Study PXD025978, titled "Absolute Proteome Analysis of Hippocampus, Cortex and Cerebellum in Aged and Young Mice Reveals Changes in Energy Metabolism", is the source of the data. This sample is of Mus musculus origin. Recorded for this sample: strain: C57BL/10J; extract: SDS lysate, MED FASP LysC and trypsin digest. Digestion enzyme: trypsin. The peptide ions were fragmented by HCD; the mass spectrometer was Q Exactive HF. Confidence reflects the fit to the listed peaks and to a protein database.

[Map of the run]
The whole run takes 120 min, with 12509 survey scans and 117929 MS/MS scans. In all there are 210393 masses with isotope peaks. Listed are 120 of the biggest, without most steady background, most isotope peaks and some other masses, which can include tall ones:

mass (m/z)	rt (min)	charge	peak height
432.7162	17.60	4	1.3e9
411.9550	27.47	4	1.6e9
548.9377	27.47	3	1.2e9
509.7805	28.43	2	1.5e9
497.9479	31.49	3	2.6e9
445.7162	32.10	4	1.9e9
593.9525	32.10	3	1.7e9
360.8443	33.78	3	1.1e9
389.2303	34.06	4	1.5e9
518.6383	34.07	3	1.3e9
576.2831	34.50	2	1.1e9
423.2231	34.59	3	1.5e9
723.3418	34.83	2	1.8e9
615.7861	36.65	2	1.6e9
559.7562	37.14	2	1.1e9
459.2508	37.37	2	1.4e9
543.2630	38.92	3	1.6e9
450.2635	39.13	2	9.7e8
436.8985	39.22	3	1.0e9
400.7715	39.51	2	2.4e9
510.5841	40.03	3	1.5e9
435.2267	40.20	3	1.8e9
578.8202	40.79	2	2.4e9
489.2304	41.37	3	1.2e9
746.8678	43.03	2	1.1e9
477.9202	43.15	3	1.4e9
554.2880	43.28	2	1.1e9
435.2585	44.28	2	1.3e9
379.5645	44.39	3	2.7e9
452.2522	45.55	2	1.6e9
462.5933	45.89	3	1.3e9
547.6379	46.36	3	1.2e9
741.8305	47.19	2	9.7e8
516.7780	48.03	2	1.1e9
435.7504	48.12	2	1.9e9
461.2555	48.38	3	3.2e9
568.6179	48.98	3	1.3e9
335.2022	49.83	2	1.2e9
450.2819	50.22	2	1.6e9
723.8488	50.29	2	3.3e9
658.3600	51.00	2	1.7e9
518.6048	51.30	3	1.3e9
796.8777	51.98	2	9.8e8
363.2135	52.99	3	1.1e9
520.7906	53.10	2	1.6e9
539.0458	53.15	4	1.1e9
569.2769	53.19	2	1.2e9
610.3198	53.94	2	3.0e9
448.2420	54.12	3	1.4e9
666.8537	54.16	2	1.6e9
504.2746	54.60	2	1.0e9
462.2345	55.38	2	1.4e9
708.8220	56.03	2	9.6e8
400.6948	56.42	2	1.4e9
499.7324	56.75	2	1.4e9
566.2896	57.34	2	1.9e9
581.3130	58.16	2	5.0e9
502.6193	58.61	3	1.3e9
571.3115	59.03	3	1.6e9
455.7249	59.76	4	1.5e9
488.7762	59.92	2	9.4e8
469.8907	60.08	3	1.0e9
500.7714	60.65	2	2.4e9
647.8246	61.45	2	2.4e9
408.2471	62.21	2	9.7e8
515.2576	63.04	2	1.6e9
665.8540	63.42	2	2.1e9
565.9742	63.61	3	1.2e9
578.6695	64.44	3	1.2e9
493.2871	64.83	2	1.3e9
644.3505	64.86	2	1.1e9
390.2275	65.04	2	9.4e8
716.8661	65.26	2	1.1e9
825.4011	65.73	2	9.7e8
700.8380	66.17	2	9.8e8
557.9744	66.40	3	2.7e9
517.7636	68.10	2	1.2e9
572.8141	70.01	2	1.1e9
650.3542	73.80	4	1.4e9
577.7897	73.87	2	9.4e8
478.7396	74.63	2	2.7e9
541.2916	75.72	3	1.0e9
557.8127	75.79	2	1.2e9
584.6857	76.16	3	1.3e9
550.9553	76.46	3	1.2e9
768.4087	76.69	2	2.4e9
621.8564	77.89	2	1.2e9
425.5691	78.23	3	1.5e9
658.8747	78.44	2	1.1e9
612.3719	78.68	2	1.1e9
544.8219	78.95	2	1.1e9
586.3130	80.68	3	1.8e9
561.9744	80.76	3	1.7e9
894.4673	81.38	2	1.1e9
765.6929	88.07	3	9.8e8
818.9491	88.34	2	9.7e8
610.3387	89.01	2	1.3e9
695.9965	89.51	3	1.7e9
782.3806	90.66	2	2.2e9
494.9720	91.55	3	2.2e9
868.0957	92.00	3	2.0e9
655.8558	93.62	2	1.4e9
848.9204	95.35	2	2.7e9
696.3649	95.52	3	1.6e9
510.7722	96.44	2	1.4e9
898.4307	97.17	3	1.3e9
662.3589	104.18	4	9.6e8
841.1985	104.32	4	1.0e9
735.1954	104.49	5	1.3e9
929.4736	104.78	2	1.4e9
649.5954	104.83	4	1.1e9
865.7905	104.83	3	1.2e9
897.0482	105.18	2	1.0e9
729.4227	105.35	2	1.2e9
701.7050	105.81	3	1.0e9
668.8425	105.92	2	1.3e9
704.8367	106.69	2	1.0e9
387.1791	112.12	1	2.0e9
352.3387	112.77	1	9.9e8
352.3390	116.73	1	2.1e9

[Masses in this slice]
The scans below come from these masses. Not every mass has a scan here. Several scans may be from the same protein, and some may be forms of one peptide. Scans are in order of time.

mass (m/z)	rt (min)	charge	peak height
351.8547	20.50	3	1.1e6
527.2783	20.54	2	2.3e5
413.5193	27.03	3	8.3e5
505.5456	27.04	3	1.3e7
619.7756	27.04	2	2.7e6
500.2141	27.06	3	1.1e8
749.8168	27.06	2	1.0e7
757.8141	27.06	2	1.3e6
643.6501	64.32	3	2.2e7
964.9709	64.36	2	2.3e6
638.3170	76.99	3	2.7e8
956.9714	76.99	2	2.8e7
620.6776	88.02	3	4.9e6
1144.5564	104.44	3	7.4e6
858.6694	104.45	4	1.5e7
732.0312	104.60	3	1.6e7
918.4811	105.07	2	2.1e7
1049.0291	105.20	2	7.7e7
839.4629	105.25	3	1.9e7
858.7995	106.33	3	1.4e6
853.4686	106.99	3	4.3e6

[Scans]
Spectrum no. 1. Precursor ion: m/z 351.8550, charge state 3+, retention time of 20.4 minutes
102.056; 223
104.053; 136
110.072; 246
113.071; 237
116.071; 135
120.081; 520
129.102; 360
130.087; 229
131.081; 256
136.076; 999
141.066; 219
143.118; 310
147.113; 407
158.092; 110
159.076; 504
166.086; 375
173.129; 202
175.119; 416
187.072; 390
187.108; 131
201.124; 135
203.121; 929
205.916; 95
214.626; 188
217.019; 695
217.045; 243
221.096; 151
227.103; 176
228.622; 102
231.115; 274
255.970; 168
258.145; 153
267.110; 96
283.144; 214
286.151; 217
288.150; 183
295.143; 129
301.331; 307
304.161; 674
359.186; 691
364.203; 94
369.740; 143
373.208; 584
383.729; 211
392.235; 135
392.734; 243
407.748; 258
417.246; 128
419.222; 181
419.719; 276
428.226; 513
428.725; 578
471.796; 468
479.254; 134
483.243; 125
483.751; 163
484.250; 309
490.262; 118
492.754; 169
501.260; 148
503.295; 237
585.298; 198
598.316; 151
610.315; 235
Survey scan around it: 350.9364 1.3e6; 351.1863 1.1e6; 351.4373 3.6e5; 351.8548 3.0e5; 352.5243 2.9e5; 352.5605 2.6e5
Ion assignments: 359.186 -> b_3, 373.208 -> y_3, 147.113 -> y_1, 129.102 -> y_1-18, 610.315 -> b_6, 130.087 -> y_1-17, 102.056 -> E immonium, 288.150 -> b_2, 258.145 -> y_2-18, 598.316 -> y_6, 501.260 -> y_5, 104.053 -> M immonium, 187.108 -> y_3^2+, 228.622 -> b_4^2+
Match: MRAPPGAPEK
Match probability: 0.99

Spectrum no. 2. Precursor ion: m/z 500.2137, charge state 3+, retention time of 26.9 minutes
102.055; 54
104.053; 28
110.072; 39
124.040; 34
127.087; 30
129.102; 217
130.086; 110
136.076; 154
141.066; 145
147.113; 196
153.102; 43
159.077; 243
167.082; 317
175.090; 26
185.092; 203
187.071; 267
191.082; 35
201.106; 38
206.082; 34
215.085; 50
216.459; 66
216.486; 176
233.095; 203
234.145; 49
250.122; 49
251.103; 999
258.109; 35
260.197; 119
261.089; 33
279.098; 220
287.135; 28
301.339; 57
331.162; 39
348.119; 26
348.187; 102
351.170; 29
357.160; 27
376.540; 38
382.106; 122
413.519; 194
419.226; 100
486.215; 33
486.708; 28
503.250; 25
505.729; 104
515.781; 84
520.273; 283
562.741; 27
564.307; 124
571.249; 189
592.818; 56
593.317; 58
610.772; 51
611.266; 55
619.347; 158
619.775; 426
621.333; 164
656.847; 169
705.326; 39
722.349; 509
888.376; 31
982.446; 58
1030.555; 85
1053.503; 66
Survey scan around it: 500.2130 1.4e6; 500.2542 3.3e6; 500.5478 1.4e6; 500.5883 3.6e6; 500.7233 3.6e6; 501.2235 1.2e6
Ion assignments: 619.775 -> y_11^2+, 167.082 -> y_3-18^2+, 129.102 -> y_1-18, 233.095 -> a_2, 147.113 -> y_1, 413.519 -> y_11^3+, 571.249 -> y_10^2+, 130.086 -> y_1-17, 505.729 -> y_9^2+, 611.266 -> y_11-17^2+, 102.055 -> a_1, 610.772 -> y_11-18^2+, 250.122 -> y_2, 261.089 -> b_2, 351.170 -> y_3, 287.135 -> internal-QTG, 104.053 -> M immonium, 562.741 -> y_10-17^2+
Match: EMPMCRQTGNTCK
Match probability: 0.99
Probably co-isolated: DYCVTANSK, 2+, precursor 500.72. Ions: 234.145 -> y_2, 279.098 -> b_2, 348.187 -> y_3, 382.106 -> b_3, 419.226 -> y_4, 520.273 -> y_5, 722.349 -> y_7

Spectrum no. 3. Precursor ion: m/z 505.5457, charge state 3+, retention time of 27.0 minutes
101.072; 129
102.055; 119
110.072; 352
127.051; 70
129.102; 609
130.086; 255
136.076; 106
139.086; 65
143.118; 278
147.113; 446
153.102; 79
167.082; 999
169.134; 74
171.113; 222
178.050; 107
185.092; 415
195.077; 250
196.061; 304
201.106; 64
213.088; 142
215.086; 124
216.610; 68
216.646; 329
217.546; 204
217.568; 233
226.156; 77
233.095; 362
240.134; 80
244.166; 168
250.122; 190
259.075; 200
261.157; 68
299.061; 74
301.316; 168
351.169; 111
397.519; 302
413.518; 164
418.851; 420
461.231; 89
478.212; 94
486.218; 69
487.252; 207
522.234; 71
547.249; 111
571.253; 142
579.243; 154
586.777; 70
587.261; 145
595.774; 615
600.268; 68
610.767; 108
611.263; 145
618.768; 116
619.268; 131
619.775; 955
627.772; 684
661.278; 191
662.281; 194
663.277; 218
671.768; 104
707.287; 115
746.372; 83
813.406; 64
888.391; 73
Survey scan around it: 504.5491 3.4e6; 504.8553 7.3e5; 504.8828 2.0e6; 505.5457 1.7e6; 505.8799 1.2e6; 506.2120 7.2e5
Compared with scan 2, this peptide measures about 16.00 Da heavier. Shared peaks include scan 2's y_1, y_2, y_3, y_10^2+, y_11^2+ and y_11^3+.
Ion assignments: 167.082 -> y_3-18^2+, 619.775 -> y_11^2+, 129.102 -> y_1-18, 147.113 -> y_1, 233.095 -> y_2-17, 130.086 -> y_1-17, 259.075 -> b_2-18, 250.122 -> y_2, 413.518 -> y_11^3+, 611.263 -> y_11-17^2+, 571.253 -> y_10^2+, 213.088 -> b_2-64, 101.072 -> Q immonium, 102.055 -> a_1, 351.169 -> y_3, 610.767 -> y_11-18^2+, 522.234 -> y_5
Match: EM[+15.9949]PMCRQTGNTCK
Match probability: 0.80
Competing matches: EMPM[+15.9949]CRQTGNTCK, probability 0.20
The doubt is over which residue is modified.

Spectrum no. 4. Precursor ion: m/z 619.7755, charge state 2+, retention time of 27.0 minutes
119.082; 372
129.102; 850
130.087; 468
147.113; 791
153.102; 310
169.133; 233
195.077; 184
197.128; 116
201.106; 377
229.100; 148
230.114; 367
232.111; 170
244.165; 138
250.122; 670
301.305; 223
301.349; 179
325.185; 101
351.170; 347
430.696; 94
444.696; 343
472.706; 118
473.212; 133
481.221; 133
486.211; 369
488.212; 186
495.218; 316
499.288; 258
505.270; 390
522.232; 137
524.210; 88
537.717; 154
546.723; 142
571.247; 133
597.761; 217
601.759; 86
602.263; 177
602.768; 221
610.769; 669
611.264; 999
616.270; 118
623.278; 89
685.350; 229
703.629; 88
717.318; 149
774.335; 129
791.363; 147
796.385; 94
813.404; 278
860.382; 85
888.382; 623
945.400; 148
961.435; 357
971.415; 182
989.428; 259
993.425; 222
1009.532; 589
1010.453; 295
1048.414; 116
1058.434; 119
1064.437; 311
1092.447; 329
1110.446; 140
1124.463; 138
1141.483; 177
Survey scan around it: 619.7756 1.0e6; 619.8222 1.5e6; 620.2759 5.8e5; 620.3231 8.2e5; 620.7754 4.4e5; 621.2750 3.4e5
Compared with scan 2, this peptide measures about 260.08 Da lighter. The two peak together, so the shorter may have broken off the longer in the ion source. Shared peaks include that scan's y_1, y_2, y_3 and y_10^2+.
Ion assignments: 611.264 -> precursor-17^2+, 129.102 -> y_1-18, 147.113 -> y_1, 250.122 -> y_2, 610.769 -> precursor-18^2+, 888.382 -> b_8, 130.087 -> y_1-17, 201.106 -> a_2, 486.211 -> b_9-18^2+, 230.114 -> internal-QT, 961.435 -> a_9, 351.170 -> y_3, 444.696 -> b_8^2+, 1092.447 -> b_10, 495.218 -> b_9^2+, 1064.437 -> a_10, 1010.453 -> y_9, 989.428 -> b_9, 993.425 -> y_9-17, 488.212 -> b_4, 971.415 -> b_9-18, 1141.483 -> y_10, 232.111 -> y_2-18, 537.717 -> b_10-18^2+, 717.318 -> b_6, 229.100 -> b_2, 546.723 -> b_10^2+, 1124.463 -> y_10-17, 522.232 -> y_5, 571.247 -> y_10^2+, 774.335 -> b_7, 616.270 -> b_5, 623.278 -> y_6, 860.382 -> a_8
Match: PMCRQTGNTCK
Match probability: 0.99

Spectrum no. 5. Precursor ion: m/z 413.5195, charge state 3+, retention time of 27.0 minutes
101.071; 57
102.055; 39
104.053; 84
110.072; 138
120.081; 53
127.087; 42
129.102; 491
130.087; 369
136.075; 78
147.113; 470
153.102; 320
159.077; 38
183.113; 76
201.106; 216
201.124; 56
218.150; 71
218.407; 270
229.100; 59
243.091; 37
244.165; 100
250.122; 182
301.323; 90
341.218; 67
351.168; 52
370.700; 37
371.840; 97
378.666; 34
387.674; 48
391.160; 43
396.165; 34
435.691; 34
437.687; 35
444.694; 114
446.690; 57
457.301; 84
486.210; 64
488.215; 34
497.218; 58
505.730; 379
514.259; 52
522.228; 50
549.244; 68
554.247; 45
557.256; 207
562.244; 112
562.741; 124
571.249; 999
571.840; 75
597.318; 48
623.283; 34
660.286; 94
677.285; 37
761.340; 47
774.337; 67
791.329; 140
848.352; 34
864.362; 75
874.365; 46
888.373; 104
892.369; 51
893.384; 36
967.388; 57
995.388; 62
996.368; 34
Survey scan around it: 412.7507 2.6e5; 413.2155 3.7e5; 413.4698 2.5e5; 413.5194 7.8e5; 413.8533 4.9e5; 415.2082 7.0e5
The same neutral mass as scan 4, at another charge and at about the same time. Recurring here: scan 4's b_8, b_8^2+, y_1, y_2, y_3, y_5, y_6 and y_10^2+.
Ion assignments: 571.249 -> y_10^2+, 129.102 -> y_1-18, 147.113 -> y_1, 505.730 -> y_9^2+, 130.087 -> y_1-17, 201.106 -> a_2, 250.122 -> y_2, 562.741 -> y_10-17^2+, 444.694 -> b_8^2+, 562.244 -> y_10-18^2+, 888.373 -> b_8, 104.053 -> M immonium, 774.337 -> b_7, 486.210 -> b_9-18^2+, 229.100 -> b_2, 497.218 -> y_9-17^2+, 101.071 -> Q immonium, 351.168 -> y_3, 522.228 -> y_5, 387.674 -> b_7^2+, 391.160 -> internal-MCR, 159.077 -> internal-TG, 435.691 -> b_8-18^2+, 488.215 -> b_4, 378.666 -> b_7-18^2+, 623.283 -> y_6
Match: PMCRQTGNTCK
Match probability: 0.99

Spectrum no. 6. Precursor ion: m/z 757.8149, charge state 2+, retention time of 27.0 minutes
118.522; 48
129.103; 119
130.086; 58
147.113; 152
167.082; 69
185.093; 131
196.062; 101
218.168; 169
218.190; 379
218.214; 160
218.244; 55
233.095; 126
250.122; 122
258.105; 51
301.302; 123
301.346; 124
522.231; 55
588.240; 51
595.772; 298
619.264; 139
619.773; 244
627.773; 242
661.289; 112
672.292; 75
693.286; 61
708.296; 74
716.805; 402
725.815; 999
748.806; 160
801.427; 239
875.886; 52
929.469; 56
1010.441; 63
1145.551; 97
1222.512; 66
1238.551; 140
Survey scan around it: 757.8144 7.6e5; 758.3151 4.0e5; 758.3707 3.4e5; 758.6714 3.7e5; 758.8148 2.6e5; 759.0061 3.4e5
Against scan 2, the neutral mass is about 16.00 Da heavier. Shared peaks include that scan's y_1, y_2 and y_11^2+.
Ion assignments: 725.815 -> precursor-64^2+, 619.773 -> y_11^2+, 748.806 -> precursor-18^2+, 147.113 -> y_1, 1238.551 -> y_11, 233.095 -> y_2-17, 250.122 -> y_2, 129.103 -> y_1-18, 661.289 -> y_12-64^2+, 1010.441 -> y_9, 693.286 -> y_12^2+, 130.086 -> y_1-17, 522.231 -> y_5
Match: EM[+15.9949]PMCRQTGNTCK
Match probability: 0.70
Competing matches: EMPM[+15.9949]CRQTGNTCK, probability 0.30
The doubt is over which residue is modified.

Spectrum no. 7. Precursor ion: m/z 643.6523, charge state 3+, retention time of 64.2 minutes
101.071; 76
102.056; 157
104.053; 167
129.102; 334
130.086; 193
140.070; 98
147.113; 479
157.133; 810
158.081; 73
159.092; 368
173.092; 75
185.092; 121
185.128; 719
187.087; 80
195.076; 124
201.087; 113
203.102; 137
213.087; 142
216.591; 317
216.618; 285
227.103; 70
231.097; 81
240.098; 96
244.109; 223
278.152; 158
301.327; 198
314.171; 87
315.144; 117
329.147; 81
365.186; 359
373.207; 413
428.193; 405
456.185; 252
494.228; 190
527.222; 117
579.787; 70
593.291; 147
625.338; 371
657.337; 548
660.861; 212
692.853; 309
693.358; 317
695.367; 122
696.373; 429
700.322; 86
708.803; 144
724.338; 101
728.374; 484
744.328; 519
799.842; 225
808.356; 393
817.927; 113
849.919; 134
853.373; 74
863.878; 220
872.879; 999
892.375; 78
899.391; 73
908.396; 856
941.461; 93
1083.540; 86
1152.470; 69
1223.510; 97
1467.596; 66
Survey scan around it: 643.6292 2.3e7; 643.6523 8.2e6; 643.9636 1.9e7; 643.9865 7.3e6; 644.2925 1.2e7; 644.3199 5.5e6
Ion assignments: 657.337 -> y_12^2+, 728.374 -> y_14^2+, 147.113 -> y_1, 696.373 -> y_14-64^2+, 373.207 -> y_3, 625.338 -> y_12-64^2+, 159.092 -> W immonium, 129.102 -> y_1-18, 693.358 -> y_13^2+ isotope, 692.853 -> y_13^2+, 456.185 -> b_4-18, 130.086 -> y_1-17, 104.053 -> M immonium, 102.056 -> a_1, 213.087 -> b_2-18, 203.102 -> a_2, 849.919 -> y_16^2+, 695.367 -> y_7, 527.222 -> b_5-18, 315.144 -> internal-GWA, 817.927 -> y_16-64^2+, 231.097 -> b_2
Match: ETGWAAPFM[+15.9949]RAPPGAPEK
Match probability: 0.90
Probably co-isolated: LAEQAERYDEMVESMK, 3+, precursor 643.63. Ions: 185.128 -> b_2, 278.152 -> y_2, 314.171 -> b_3, 365.186 -> y_3, 494.228 -> y_4, 593.291 -> y_5, 724.338 -> y_6, 853.373 -> y_7

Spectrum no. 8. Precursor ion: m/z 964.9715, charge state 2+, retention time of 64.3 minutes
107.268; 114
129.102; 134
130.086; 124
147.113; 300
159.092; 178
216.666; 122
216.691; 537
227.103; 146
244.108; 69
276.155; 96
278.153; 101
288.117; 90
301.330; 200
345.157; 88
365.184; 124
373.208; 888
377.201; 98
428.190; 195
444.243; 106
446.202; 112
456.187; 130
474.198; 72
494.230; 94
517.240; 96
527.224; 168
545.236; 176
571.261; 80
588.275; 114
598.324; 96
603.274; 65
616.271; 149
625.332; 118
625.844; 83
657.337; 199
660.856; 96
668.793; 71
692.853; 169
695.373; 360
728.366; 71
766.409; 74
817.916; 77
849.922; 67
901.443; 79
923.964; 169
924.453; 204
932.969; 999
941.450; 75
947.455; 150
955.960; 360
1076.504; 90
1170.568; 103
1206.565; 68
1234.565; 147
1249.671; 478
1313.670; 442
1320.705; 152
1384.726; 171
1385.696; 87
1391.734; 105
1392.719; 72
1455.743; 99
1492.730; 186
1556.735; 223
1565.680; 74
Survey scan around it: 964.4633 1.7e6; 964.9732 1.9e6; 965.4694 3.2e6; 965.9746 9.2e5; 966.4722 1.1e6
The same neutral mass as scan 7, at another charge and at about the same time. The peaks in common include that scan's y_1, y_3, y_7, y_12^2+, y_13^2+, y_14^2+ and y_16^2+.
Ion assignments: 932.969 -> precursor-64^2+, 373.208 -> y_3, 1249.671 -> y_12-64, 1313.670 -> y_12, 695.373 -> y_7, 955.960 -> precursor-18^2+, 147.113 -> y_1, 1556.735 -> b_15, 657.337 -> y_12^2+, 1492.730 -> b_15-64, 159.092 -> W immonium, 545.236 -> b_5, 692.853 -> y_13^2+, 527.224 -> b_5-18, 1320.705 -> y_13-64, 616.271 -> b_6, 1234.565 -> b_11, 227.103 -> internal-PE, 129.102 -> y_1-18, 456.187 -> b_4-18, 130.086 -> y_1-17, 588.275 -> a_6, 446.202 -> a_4, 444.243 -> y_4, 1391.734 -> y_14-64, 1170.568 -> b_11-64, 1455.743 -> y_14, 598.324 -> y_6, 517.240 -> a_5, 276.155 -> y_2, 660.856 -> y_13-64^2+, 288.117 -> b_3, 345.157 -> internal-TGW, 766.409 -> y_8, 474.198 -> b_4, 728.366 -> y_14^2+, 244.108 -> internal-GW, 1206.565 -> a_11, 849.922 -> y_16^2+
Match: ETGWAAPFM[+15.9949]RAPPGAPEK
Match probability: 0.99

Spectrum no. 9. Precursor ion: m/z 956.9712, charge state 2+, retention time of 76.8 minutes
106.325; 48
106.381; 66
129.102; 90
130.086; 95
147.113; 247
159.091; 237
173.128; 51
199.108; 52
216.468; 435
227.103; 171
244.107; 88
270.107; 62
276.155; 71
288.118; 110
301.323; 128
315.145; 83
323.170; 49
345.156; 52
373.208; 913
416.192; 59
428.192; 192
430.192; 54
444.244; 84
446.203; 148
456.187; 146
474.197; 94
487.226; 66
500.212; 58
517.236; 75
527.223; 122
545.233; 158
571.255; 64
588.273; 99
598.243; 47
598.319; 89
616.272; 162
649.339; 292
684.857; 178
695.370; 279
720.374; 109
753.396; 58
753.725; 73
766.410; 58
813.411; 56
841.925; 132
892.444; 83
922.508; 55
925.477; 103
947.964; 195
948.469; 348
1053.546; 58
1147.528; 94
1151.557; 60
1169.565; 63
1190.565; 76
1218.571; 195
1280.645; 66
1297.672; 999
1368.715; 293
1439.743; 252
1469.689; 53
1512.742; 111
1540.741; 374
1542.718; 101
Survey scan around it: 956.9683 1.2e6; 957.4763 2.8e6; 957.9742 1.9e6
Against scan 8, the neutral mass is about 16.00 Da lighter. Shared peaks include that scan's b_6, y_1, y_2, y_3, y_4, y_6, y_7 and y_8. Moved by the same mass, divided by the ion's charge: that scan's b_11 to 1218.571, b_15 to 1540.741, y_12 to 1297.672, y_12^2+ to 649.339, y_13^2+ to 684.857.
Ion assignments: 1297.672 -> y_12, 373.208 -> y_3, 1540.741 -> b_15, 948.469 -> precursor-18^2+ isotope, 1368.715 -> y_13, 649.339 -> y_12^2+, 695.370 -> y_7, 1439.743 -> y_14, 147.113 -> y_1, 159.091 -> W immonium, 947.964 -> precursor-18^2+, 1218.571 -> b_11, 684.857 -> y_13^2+, 227.103 -> internal-PE, 616.272 -> b_6, 545.233 -> b_5, 446.203 -> a_4, 456.187 -> b_4-18, 841.925 -> y_16^2+, 527.223 -> b_5-18, 1512.742 -> a_15, 288.118 -> b_3, 720.374 -> y_14^2+, 588.273 -> a_6, 130.086 -> y_1-17, 474.197 -> b_4, 1147.528 -> b_10, 129.102 -> y_1-18, 598.319 -> y_6, 244.107 -> internal-GW, 444.244 -> y_4, 315.145 -> internal-GWA, 892.444 -> y_17^2+, 517.236 -> a_5, 276.155 -> y_2, 1280.645 -> y_12-17, 270.107 -> b_3-18, 416.192 -> internal-TGWA, 1053.546 -> y_10, 766.410 -> y_8, 813.411 -> y_15^2+, 922.508 -> y_9, 1469.689 -> b_14, 345.156 -> internal-TGW, 199.108 -> internal-PE-28, 323.170 -> internal-APPG
Match: ETGWAAPFMRAPPGAPEK
Match probability: 0.99

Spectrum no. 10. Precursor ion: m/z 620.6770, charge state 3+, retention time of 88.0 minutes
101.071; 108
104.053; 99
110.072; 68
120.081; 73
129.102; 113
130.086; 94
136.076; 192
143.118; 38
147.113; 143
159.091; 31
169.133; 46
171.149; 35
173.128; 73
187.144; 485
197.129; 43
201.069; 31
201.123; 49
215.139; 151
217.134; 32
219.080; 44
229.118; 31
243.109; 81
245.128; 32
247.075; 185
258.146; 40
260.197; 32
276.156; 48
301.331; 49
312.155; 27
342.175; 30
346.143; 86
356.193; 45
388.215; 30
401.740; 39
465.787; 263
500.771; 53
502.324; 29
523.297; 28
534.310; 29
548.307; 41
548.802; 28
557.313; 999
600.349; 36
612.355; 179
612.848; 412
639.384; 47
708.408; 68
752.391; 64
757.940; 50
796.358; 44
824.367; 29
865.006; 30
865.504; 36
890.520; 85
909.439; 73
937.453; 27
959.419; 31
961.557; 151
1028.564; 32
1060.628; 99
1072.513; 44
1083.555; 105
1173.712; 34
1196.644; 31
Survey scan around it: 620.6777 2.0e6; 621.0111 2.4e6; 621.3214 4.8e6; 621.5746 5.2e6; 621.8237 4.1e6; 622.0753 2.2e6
Ion assignments: 247.075 -> b_2, 961.557 -> y_9, 147.113 -> y_1, 129.102 -> y_1-18, 101.071 -> Q immonium, 1060.628 -> y_10, 104.053 -> M immonium, 130.086 -> y_1-17, 346.143 -> b_3, 890.520 -> y_8, 243.109 -> internal-GGQ, 120.081 -> F immonium, 173.128 -> y_3^2+, 708.408 -> y_13^2+, 757.940 -> y_14^2+, 356.193 -> internal-NQL, 219.080 -> a_2, 1173.712 -> y_11, 342.175 -> internal-VNQ
Match: MDVVNQLVAGGQFRVVK
Match probability: 0.99

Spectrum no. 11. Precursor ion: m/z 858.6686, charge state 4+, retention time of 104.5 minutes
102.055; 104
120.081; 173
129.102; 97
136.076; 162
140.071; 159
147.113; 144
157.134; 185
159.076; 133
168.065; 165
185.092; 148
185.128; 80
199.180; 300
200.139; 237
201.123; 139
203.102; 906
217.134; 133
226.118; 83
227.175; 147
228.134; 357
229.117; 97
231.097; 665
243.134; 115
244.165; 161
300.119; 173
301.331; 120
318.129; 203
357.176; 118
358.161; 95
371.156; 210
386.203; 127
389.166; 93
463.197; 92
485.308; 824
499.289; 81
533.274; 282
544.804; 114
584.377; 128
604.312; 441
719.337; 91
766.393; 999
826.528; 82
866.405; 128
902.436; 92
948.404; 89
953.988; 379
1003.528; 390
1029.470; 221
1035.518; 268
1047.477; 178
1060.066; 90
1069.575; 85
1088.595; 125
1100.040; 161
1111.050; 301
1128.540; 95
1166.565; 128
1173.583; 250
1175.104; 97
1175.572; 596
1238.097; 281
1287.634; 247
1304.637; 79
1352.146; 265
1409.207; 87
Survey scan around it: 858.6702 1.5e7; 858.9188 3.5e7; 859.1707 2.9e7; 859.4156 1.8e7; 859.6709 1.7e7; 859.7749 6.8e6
Ion assignments: 203.102 -> a_2, 231.097 -> b_2, 604.312 -> y_6, 953.988 -> y_16^2+, 228.134 -> internal-LN, 533.274 -> y_5, 1238.097 -> y_20^2+, 1035.518 -> y_17^2+, 1352.146 -> y_22^2+, 1173.583 -> y_19^2+, 1287.634 -> y_21^2+, 200.139 -> internal-LN-28, 1029.470 -> y_9, 371.156 -> b_4-18, 318.129 -> b_3, 157.134 -> internal-AL-28, 300.119 -> b_3-18, 120.081 -> F immonium, 136.076 -> Y immonium, 1100.040 -> y_18^2+, 185.092 -> internal-PS, 147.113 -> y_1, 201.123 -> internal-EV-28, 159.076 -> internal-SA, 866.405 -> y_8, 386.203 -> internal-SALN, 357.176 -> internal-NIE, 243.134 -> internal-IE, 102.055 -> E immonium, 229.117 -> internal-EV, 129.102 -> y_1-18, 358.161 -> internal-EVE, 1128.540 -> y_10, 389.166 -> b_4, 719.337 -> y_7, 185.128 -> internal-AL
Match: TESALNIEVEFEYPFRLHQVYFDAPSCVK
Match probability: 0.99

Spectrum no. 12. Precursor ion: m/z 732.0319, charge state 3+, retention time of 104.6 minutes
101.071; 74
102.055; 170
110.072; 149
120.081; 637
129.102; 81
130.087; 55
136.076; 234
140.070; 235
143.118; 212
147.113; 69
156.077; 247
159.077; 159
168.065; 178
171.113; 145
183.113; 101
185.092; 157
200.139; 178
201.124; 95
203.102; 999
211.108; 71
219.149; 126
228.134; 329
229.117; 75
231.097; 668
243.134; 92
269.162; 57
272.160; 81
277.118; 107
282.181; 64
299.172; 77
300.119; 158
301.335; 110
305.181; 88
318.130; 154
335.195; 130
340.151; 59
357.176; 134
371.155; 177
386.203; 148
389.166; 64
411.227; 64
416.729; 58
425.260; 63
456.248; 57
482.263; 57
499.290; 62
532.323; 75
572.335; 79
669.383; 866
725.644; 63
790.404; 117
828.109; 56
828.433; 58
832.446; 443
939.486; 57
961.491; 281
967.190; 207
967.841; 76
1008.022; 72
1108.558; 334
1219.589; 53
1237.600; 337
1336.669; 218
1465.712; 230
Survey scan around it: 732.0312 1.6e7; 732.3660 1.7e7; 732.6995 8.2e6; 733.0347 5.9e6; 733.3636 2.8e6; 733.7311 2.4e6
Relative to scan 11, the neutral mass is about 1237.57 Da lighter. Recurring here: that scan's b_2, b_3 and b_4. Moved by the same mass, divided by the ion's charge: that scan's y_16^2+ to 335.195 (y_5^2+ here), y_17^2+ to 416.729 (y_6^2+ here).
Ion assignments: 203.102 -> a_2, 669.383 -> y_5, 231.097 -> b_2, 120.081 -> F immonium, 832.446 -> y_6, 1237.600 -> y_9, 1108.558 -> y_8, 228.134 -> internal-LN, 961.491 -> y_7, 156.077 -> y_1, 136.076 -> Y immonium, 1465.712 -> y_11, 1336.669 -> y_10, 200.139 -> internal-LN-28, 371.155 -> b_4-18, 102.055 -> E immonium, 159.077 -> internal-SA, 300.119 -> b_3-18, 318.130 -> b_3, 110.072 -> H immonium, 386.203 -> internal-SALN, 357.176 -> internal-NIE, 335.195 -> y_5^2+, 277.118 -> internal-EF, 201.124 -> internal-EV-28, 243.134 -> internal-IE, 272.160 -> internal-SAL, 572.335 -> y_4, 299.172 -> internal-ALN, 229.117 -> internal-EV, 211.108 -> internal-EV-18, 389.166 -> b_4, 425.260 -> y_3, 416.729 -> y_6^2+, 456.248 -> internal-NIEV, 269.162 -> y_2, 939.486 -> b_9-18, 1219.589 -> y_9-18
Match: TESALNIEVEFEYPFRLH
Match probability: 0.99

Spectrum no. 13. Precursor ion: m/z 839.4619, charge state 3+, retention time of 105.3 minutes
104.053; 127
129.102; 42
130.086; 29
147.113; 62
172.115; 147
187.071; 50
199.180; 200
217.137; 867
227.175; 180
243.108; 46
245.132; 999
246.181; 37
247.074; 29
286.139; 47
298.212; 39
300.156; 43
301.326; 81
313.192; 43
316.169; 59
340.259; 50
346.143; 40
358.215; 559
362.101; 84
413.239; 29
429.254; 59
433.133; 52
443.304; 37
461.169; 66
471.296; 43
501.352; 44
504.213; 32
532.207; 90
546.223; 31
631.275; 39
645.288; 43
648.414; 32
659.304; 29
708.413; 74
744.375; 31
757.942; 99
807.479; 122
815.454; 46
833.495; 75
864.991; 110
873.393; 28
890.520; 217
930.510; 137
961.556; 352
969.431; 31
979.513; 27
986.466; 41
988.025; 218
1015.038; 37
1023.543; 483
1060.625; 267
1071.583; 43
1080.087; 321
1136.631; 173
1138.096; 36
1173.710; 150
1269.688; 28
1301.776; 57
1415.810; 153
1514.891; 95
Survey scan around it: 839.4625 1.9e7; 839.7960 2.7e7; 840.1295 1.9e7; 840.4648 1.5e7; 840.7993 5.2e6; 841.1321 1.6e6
Compared with scan 10, the neutral mass is about 656.35 Da heavier. The peaks in common include that scan's y_1, y_8, y_9, y_10, y_11, y_13^2+ and y_14^2+.
Ion assignments: 245.132 -> b_2, 217.137 -> a_2, 358.215 -> b_3, 1023.543 -> y_19^2+, 961.556 -> y_9, 1080.087 -> y_20^2+, 1060.625 -> y_10, 988.025 -> y_18^2+, 890.520 -> y_8, 199.180 -> internal-LL-28, 227.175 -> internal-LL, 1136.631 -> y_21^2+, 1415.810 -> y_13, 1173.710 -> y_11, 930.510 -> y_17^2+, 104.053 -> M immonium, 807.479 -> y_15^2+, 864.991 -> y_16^2+, 757.942 -> y_14^2+, 1514.891 -> y_14, 362.101 -> internal-DMD, 833.495 -> y_7, 708.413 -> y_13^2+, 461.169 -> internal-DMDV, 147.113 -> y_1, 1301.776 -> y_12, 187.071 -> internal-AD, 340.259 -> internal-LLL, 243.108 -> internal-NQ, 501.352 -> y_4, 300.156 -> internal-LAD, 471.296 -> b_4, 129.102 -> y_1-18, 346.143 -> internal-MDV, 298.212 -> internal-LLA, 246.181 -> y_2, 443.304 -> a_4, 1015.038 -> y_19-17^2+, 648.414 -> y_5, 247.074 -> internal-DM, 413.239 -> internal-LLAD, 130.086 -> y_1-17, 979.513 -> y_18-17^2+
Match: MLLLADMDVVNQLVAGGQFRVVK
Match probability: 0.99

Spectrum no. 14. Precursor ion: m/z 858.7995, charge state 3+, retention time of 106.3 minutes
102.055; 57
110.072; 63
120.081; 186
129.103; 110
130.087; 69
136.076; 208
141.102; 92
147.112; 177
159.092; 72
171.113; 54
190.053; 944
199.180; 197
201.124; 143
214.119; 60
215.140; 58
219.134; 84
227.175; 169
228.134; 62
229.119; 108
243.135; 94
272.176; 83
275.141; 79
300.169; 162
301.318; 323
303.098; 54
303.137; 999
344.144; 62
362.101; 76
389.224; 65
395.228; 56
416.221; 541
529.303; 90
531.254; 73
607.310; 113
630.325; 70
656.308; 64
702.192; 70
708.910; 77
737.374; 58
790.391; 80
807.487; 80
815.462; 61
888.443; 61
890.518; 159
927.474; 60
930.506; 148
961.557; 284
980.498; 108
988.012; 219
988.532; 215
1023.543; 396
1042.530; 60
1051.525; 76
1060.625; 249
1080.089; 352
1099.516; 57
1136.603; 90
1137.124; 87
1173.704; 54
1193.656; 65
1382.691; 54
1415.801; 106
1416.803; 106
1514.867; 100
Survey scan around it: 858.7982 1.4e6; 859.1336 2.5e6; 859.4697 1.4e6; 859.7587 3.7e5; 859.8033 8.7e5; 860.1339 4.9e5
Against scan 13, this peptide measures about 58.01 Da heavier. Recurring here: that scan's y_11, y_13, y_14, y_15^2+, y_17^2+, y_18^2+, y_19^2+ and y_20^2+. Shifted by that mass: scan 13's b_2 to 303.137, b_3 to 416.221, b_4 to 529.303.
Ion assignments: 303.137 -> b_2, 190.053 -> b_1, 416.221 -> b_3, 1023.543 -> y_19^2+, 1080.089 -> y_20^2+, 961.557 -> y_9, 1060.625 -> y_10, 988.012 -> y_18^2+, 199.180 -> internal-LL-28, 120.081 -> F immonium, 147.112 -> y_1, 227.175 -> internal-LL, 890.518 -> y_8, 930.506 -> y_17^2+, 129.103 -> y_1-18, 1416.803 -> y_13 isotope, 1415.801 -> y_13, 1514.867 -> y_14, 529.303 -> b_4, 807.487 -> y_15^2+, 275.141 -> a_2, 362.101 -> internal-DMD, 130.087 -> y_1-17, 228.134 -> internal-VAG, 214.119 -> internal-VN, 171.113 -> internal-VA, 1173.704 -> y_11
Match: [+42.0106]-M[+15.9949]LLLADMDVVNQLVAGGQFRVVK
Match probability: 0.99

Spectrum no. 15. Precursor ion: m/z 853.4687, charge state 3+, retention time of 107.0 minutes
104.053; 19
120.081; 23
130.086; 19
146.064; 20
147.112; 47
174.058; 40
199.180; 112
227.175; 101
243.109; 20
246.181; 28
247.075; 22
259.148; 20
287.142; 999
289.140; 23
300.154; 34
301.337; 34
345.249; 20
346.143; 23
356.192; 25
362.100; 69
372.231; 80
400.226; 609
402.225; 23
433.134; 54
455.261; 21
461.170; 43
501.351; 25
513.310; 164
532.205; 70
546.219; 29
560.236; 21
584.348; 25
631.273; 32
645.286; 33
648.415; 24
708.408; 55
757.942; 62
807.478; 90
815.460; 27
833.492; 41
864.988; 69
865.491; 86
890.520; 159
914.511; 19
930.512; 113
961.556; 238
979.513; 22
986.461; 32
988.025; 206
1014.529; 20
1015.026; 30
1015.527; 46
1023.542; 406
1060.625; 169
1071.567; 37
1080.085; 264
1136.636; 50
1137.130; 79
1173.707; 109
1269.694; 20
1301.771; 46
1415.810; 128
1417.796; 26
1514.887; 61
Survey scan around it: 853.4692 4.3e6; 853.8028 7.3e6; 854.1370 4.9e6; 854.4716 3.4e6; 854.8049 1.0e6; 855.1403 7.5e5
Against scan 14, the neutral mass is about 15.99 Da lighter. Shared peaks include that scan's y_11, y_13, y_14, y_15^2+, y_17^2+, y_18^2+, y_19^2+ and y_20^2+. Moved by the same mass: that scan's b_1 to 174.058, b_2 to 287.142, b_3 to 400.226, b_4 to 513.310.
Ion assignments: 287.142 -> b_2, 400.226 -> b_3, 1023.542 -> y_19^2+, 1080.085 -> y_20^2+, 961.556 -> y_9, 988.025 -> y_18^2+, 1060.625 -> y_10, 513.310 -> b_4, 890.520 -> y_8, 1415.810 -> y_13, 930.512 -> y_17^2+, 199.180 -> internal-LL-28, 1173.707 -> y_11, 227.175 -> internal-LL, 807.478 -> y_15^2+, 865.491 -> y_16^2+ isotope, 372.231 -> a_3, 1137.130 -> y_21^2+ isotope, 864.988 -> y_16^2+, 362.100 -> internal-DMD, 757.942 -> y_14^2+, 1514.887 -> y_14, 708.408 -> y_13^2+, 1136.636 -> y_21^2+, 147.112 -> y_1, 1015.527 -> y_19-17^2+ isotope, 1301.771 -> y_12, 461.170 -> internal-DMDV, 833.492 -> y_7, 174.058 -> b_1, 1071.567 -> y_20-17^2+, 300.154 -> internal-LAD, 1015.026 -> y_19-17^2+, 246.181 -> y_2, 356.192 -> internal-NQL, 584.348 -> b_5, 501.351 -> y_4, 648.415 -> y_5, 120.081 -> F immonium, 346.143 -> internal-MDV, 979.513 -> y_18-17^2+, 247.075 -> internal-DM, 455.261 -> internal-VNQL, 1014.529 -> y_19-18^2+, 345.249 -> y_3, 146.064 -> a_1, 259.148 -> a_2, 243.109 -> internal-NQ, 104.053 -> M immonium, 130.086 -> y_1-17
Match: [+42.0106]-MLLLADMDVVNQLVAGGQFRVVK
Match probability: 0.99

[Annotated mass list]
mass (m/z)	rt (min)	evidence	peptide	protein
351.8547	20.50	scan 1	MRAPPGAPEK	Syp
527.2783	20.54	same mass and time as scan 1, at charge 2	MRAPPGAPEK	Syp
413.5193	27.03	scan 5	PMCRQTGNTCK	Syp
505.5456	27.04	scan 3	EM[+15.9949]PMCRQTGNTCK (site uncertain)	Syp
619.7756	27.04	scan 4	PMCRQTGNTCK	Syp
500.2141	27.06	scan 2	EMPMCRQTGNTCK	Syp
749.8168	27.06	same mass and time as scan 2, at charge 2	EMPMCRQTGNTCK	Syp
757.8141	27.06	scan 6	EM[+15.9949]PMCRQTGNTCK (site uncertain)	Syp
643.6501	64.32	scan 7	ETGWAAPFM[+15.9949]RAPPGAPEK	Syp
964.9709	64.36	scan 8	ETGWAAPFM[+15.9949]RAPPGAPEK	Syp
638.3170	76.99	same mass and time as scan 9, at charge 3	ETGWAAPFMRAPPGAPEK	Syp
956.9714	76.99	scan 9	ETGWAAPFMRAPPGAPEK	Syp
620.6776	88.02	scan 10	MDVVNQLVAGGQFRVVK	Syp
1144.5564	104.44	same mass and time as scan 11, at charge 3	TESALNIEVEFEYPFRLHQVYFDAPSCVK	Syp
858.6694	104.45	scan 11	TESALNIEVEFEYPFRLHQVYFDAPSCVK	Syp
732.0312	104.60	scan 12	TESALNIEVEFEYPFRLH	Syp
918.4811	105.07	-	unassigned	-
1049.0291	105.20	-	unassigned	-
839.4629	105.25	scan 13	MLLLADMDVVNQLVAGGQFRVVK	Syp
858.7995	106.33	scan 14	[+42.0106]-M[+15.9949]LLLADMDVVNQLVAGGQFRVVK	Syp
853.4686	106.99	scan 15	[+42.0106]-MLLLADMDVVNQLVAGGQFRVVK	Syp

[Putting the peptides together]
- Scans 1, 2, 3, 4, 5, 6, 7, 8, 9, 10, 11, 12, 13, 14 and 15: 8 peptides of Synaptophysin (Syp, Q62277). These scans cover residues 1-23, 61-89, 180-192 and 226-243 of its 314 residues.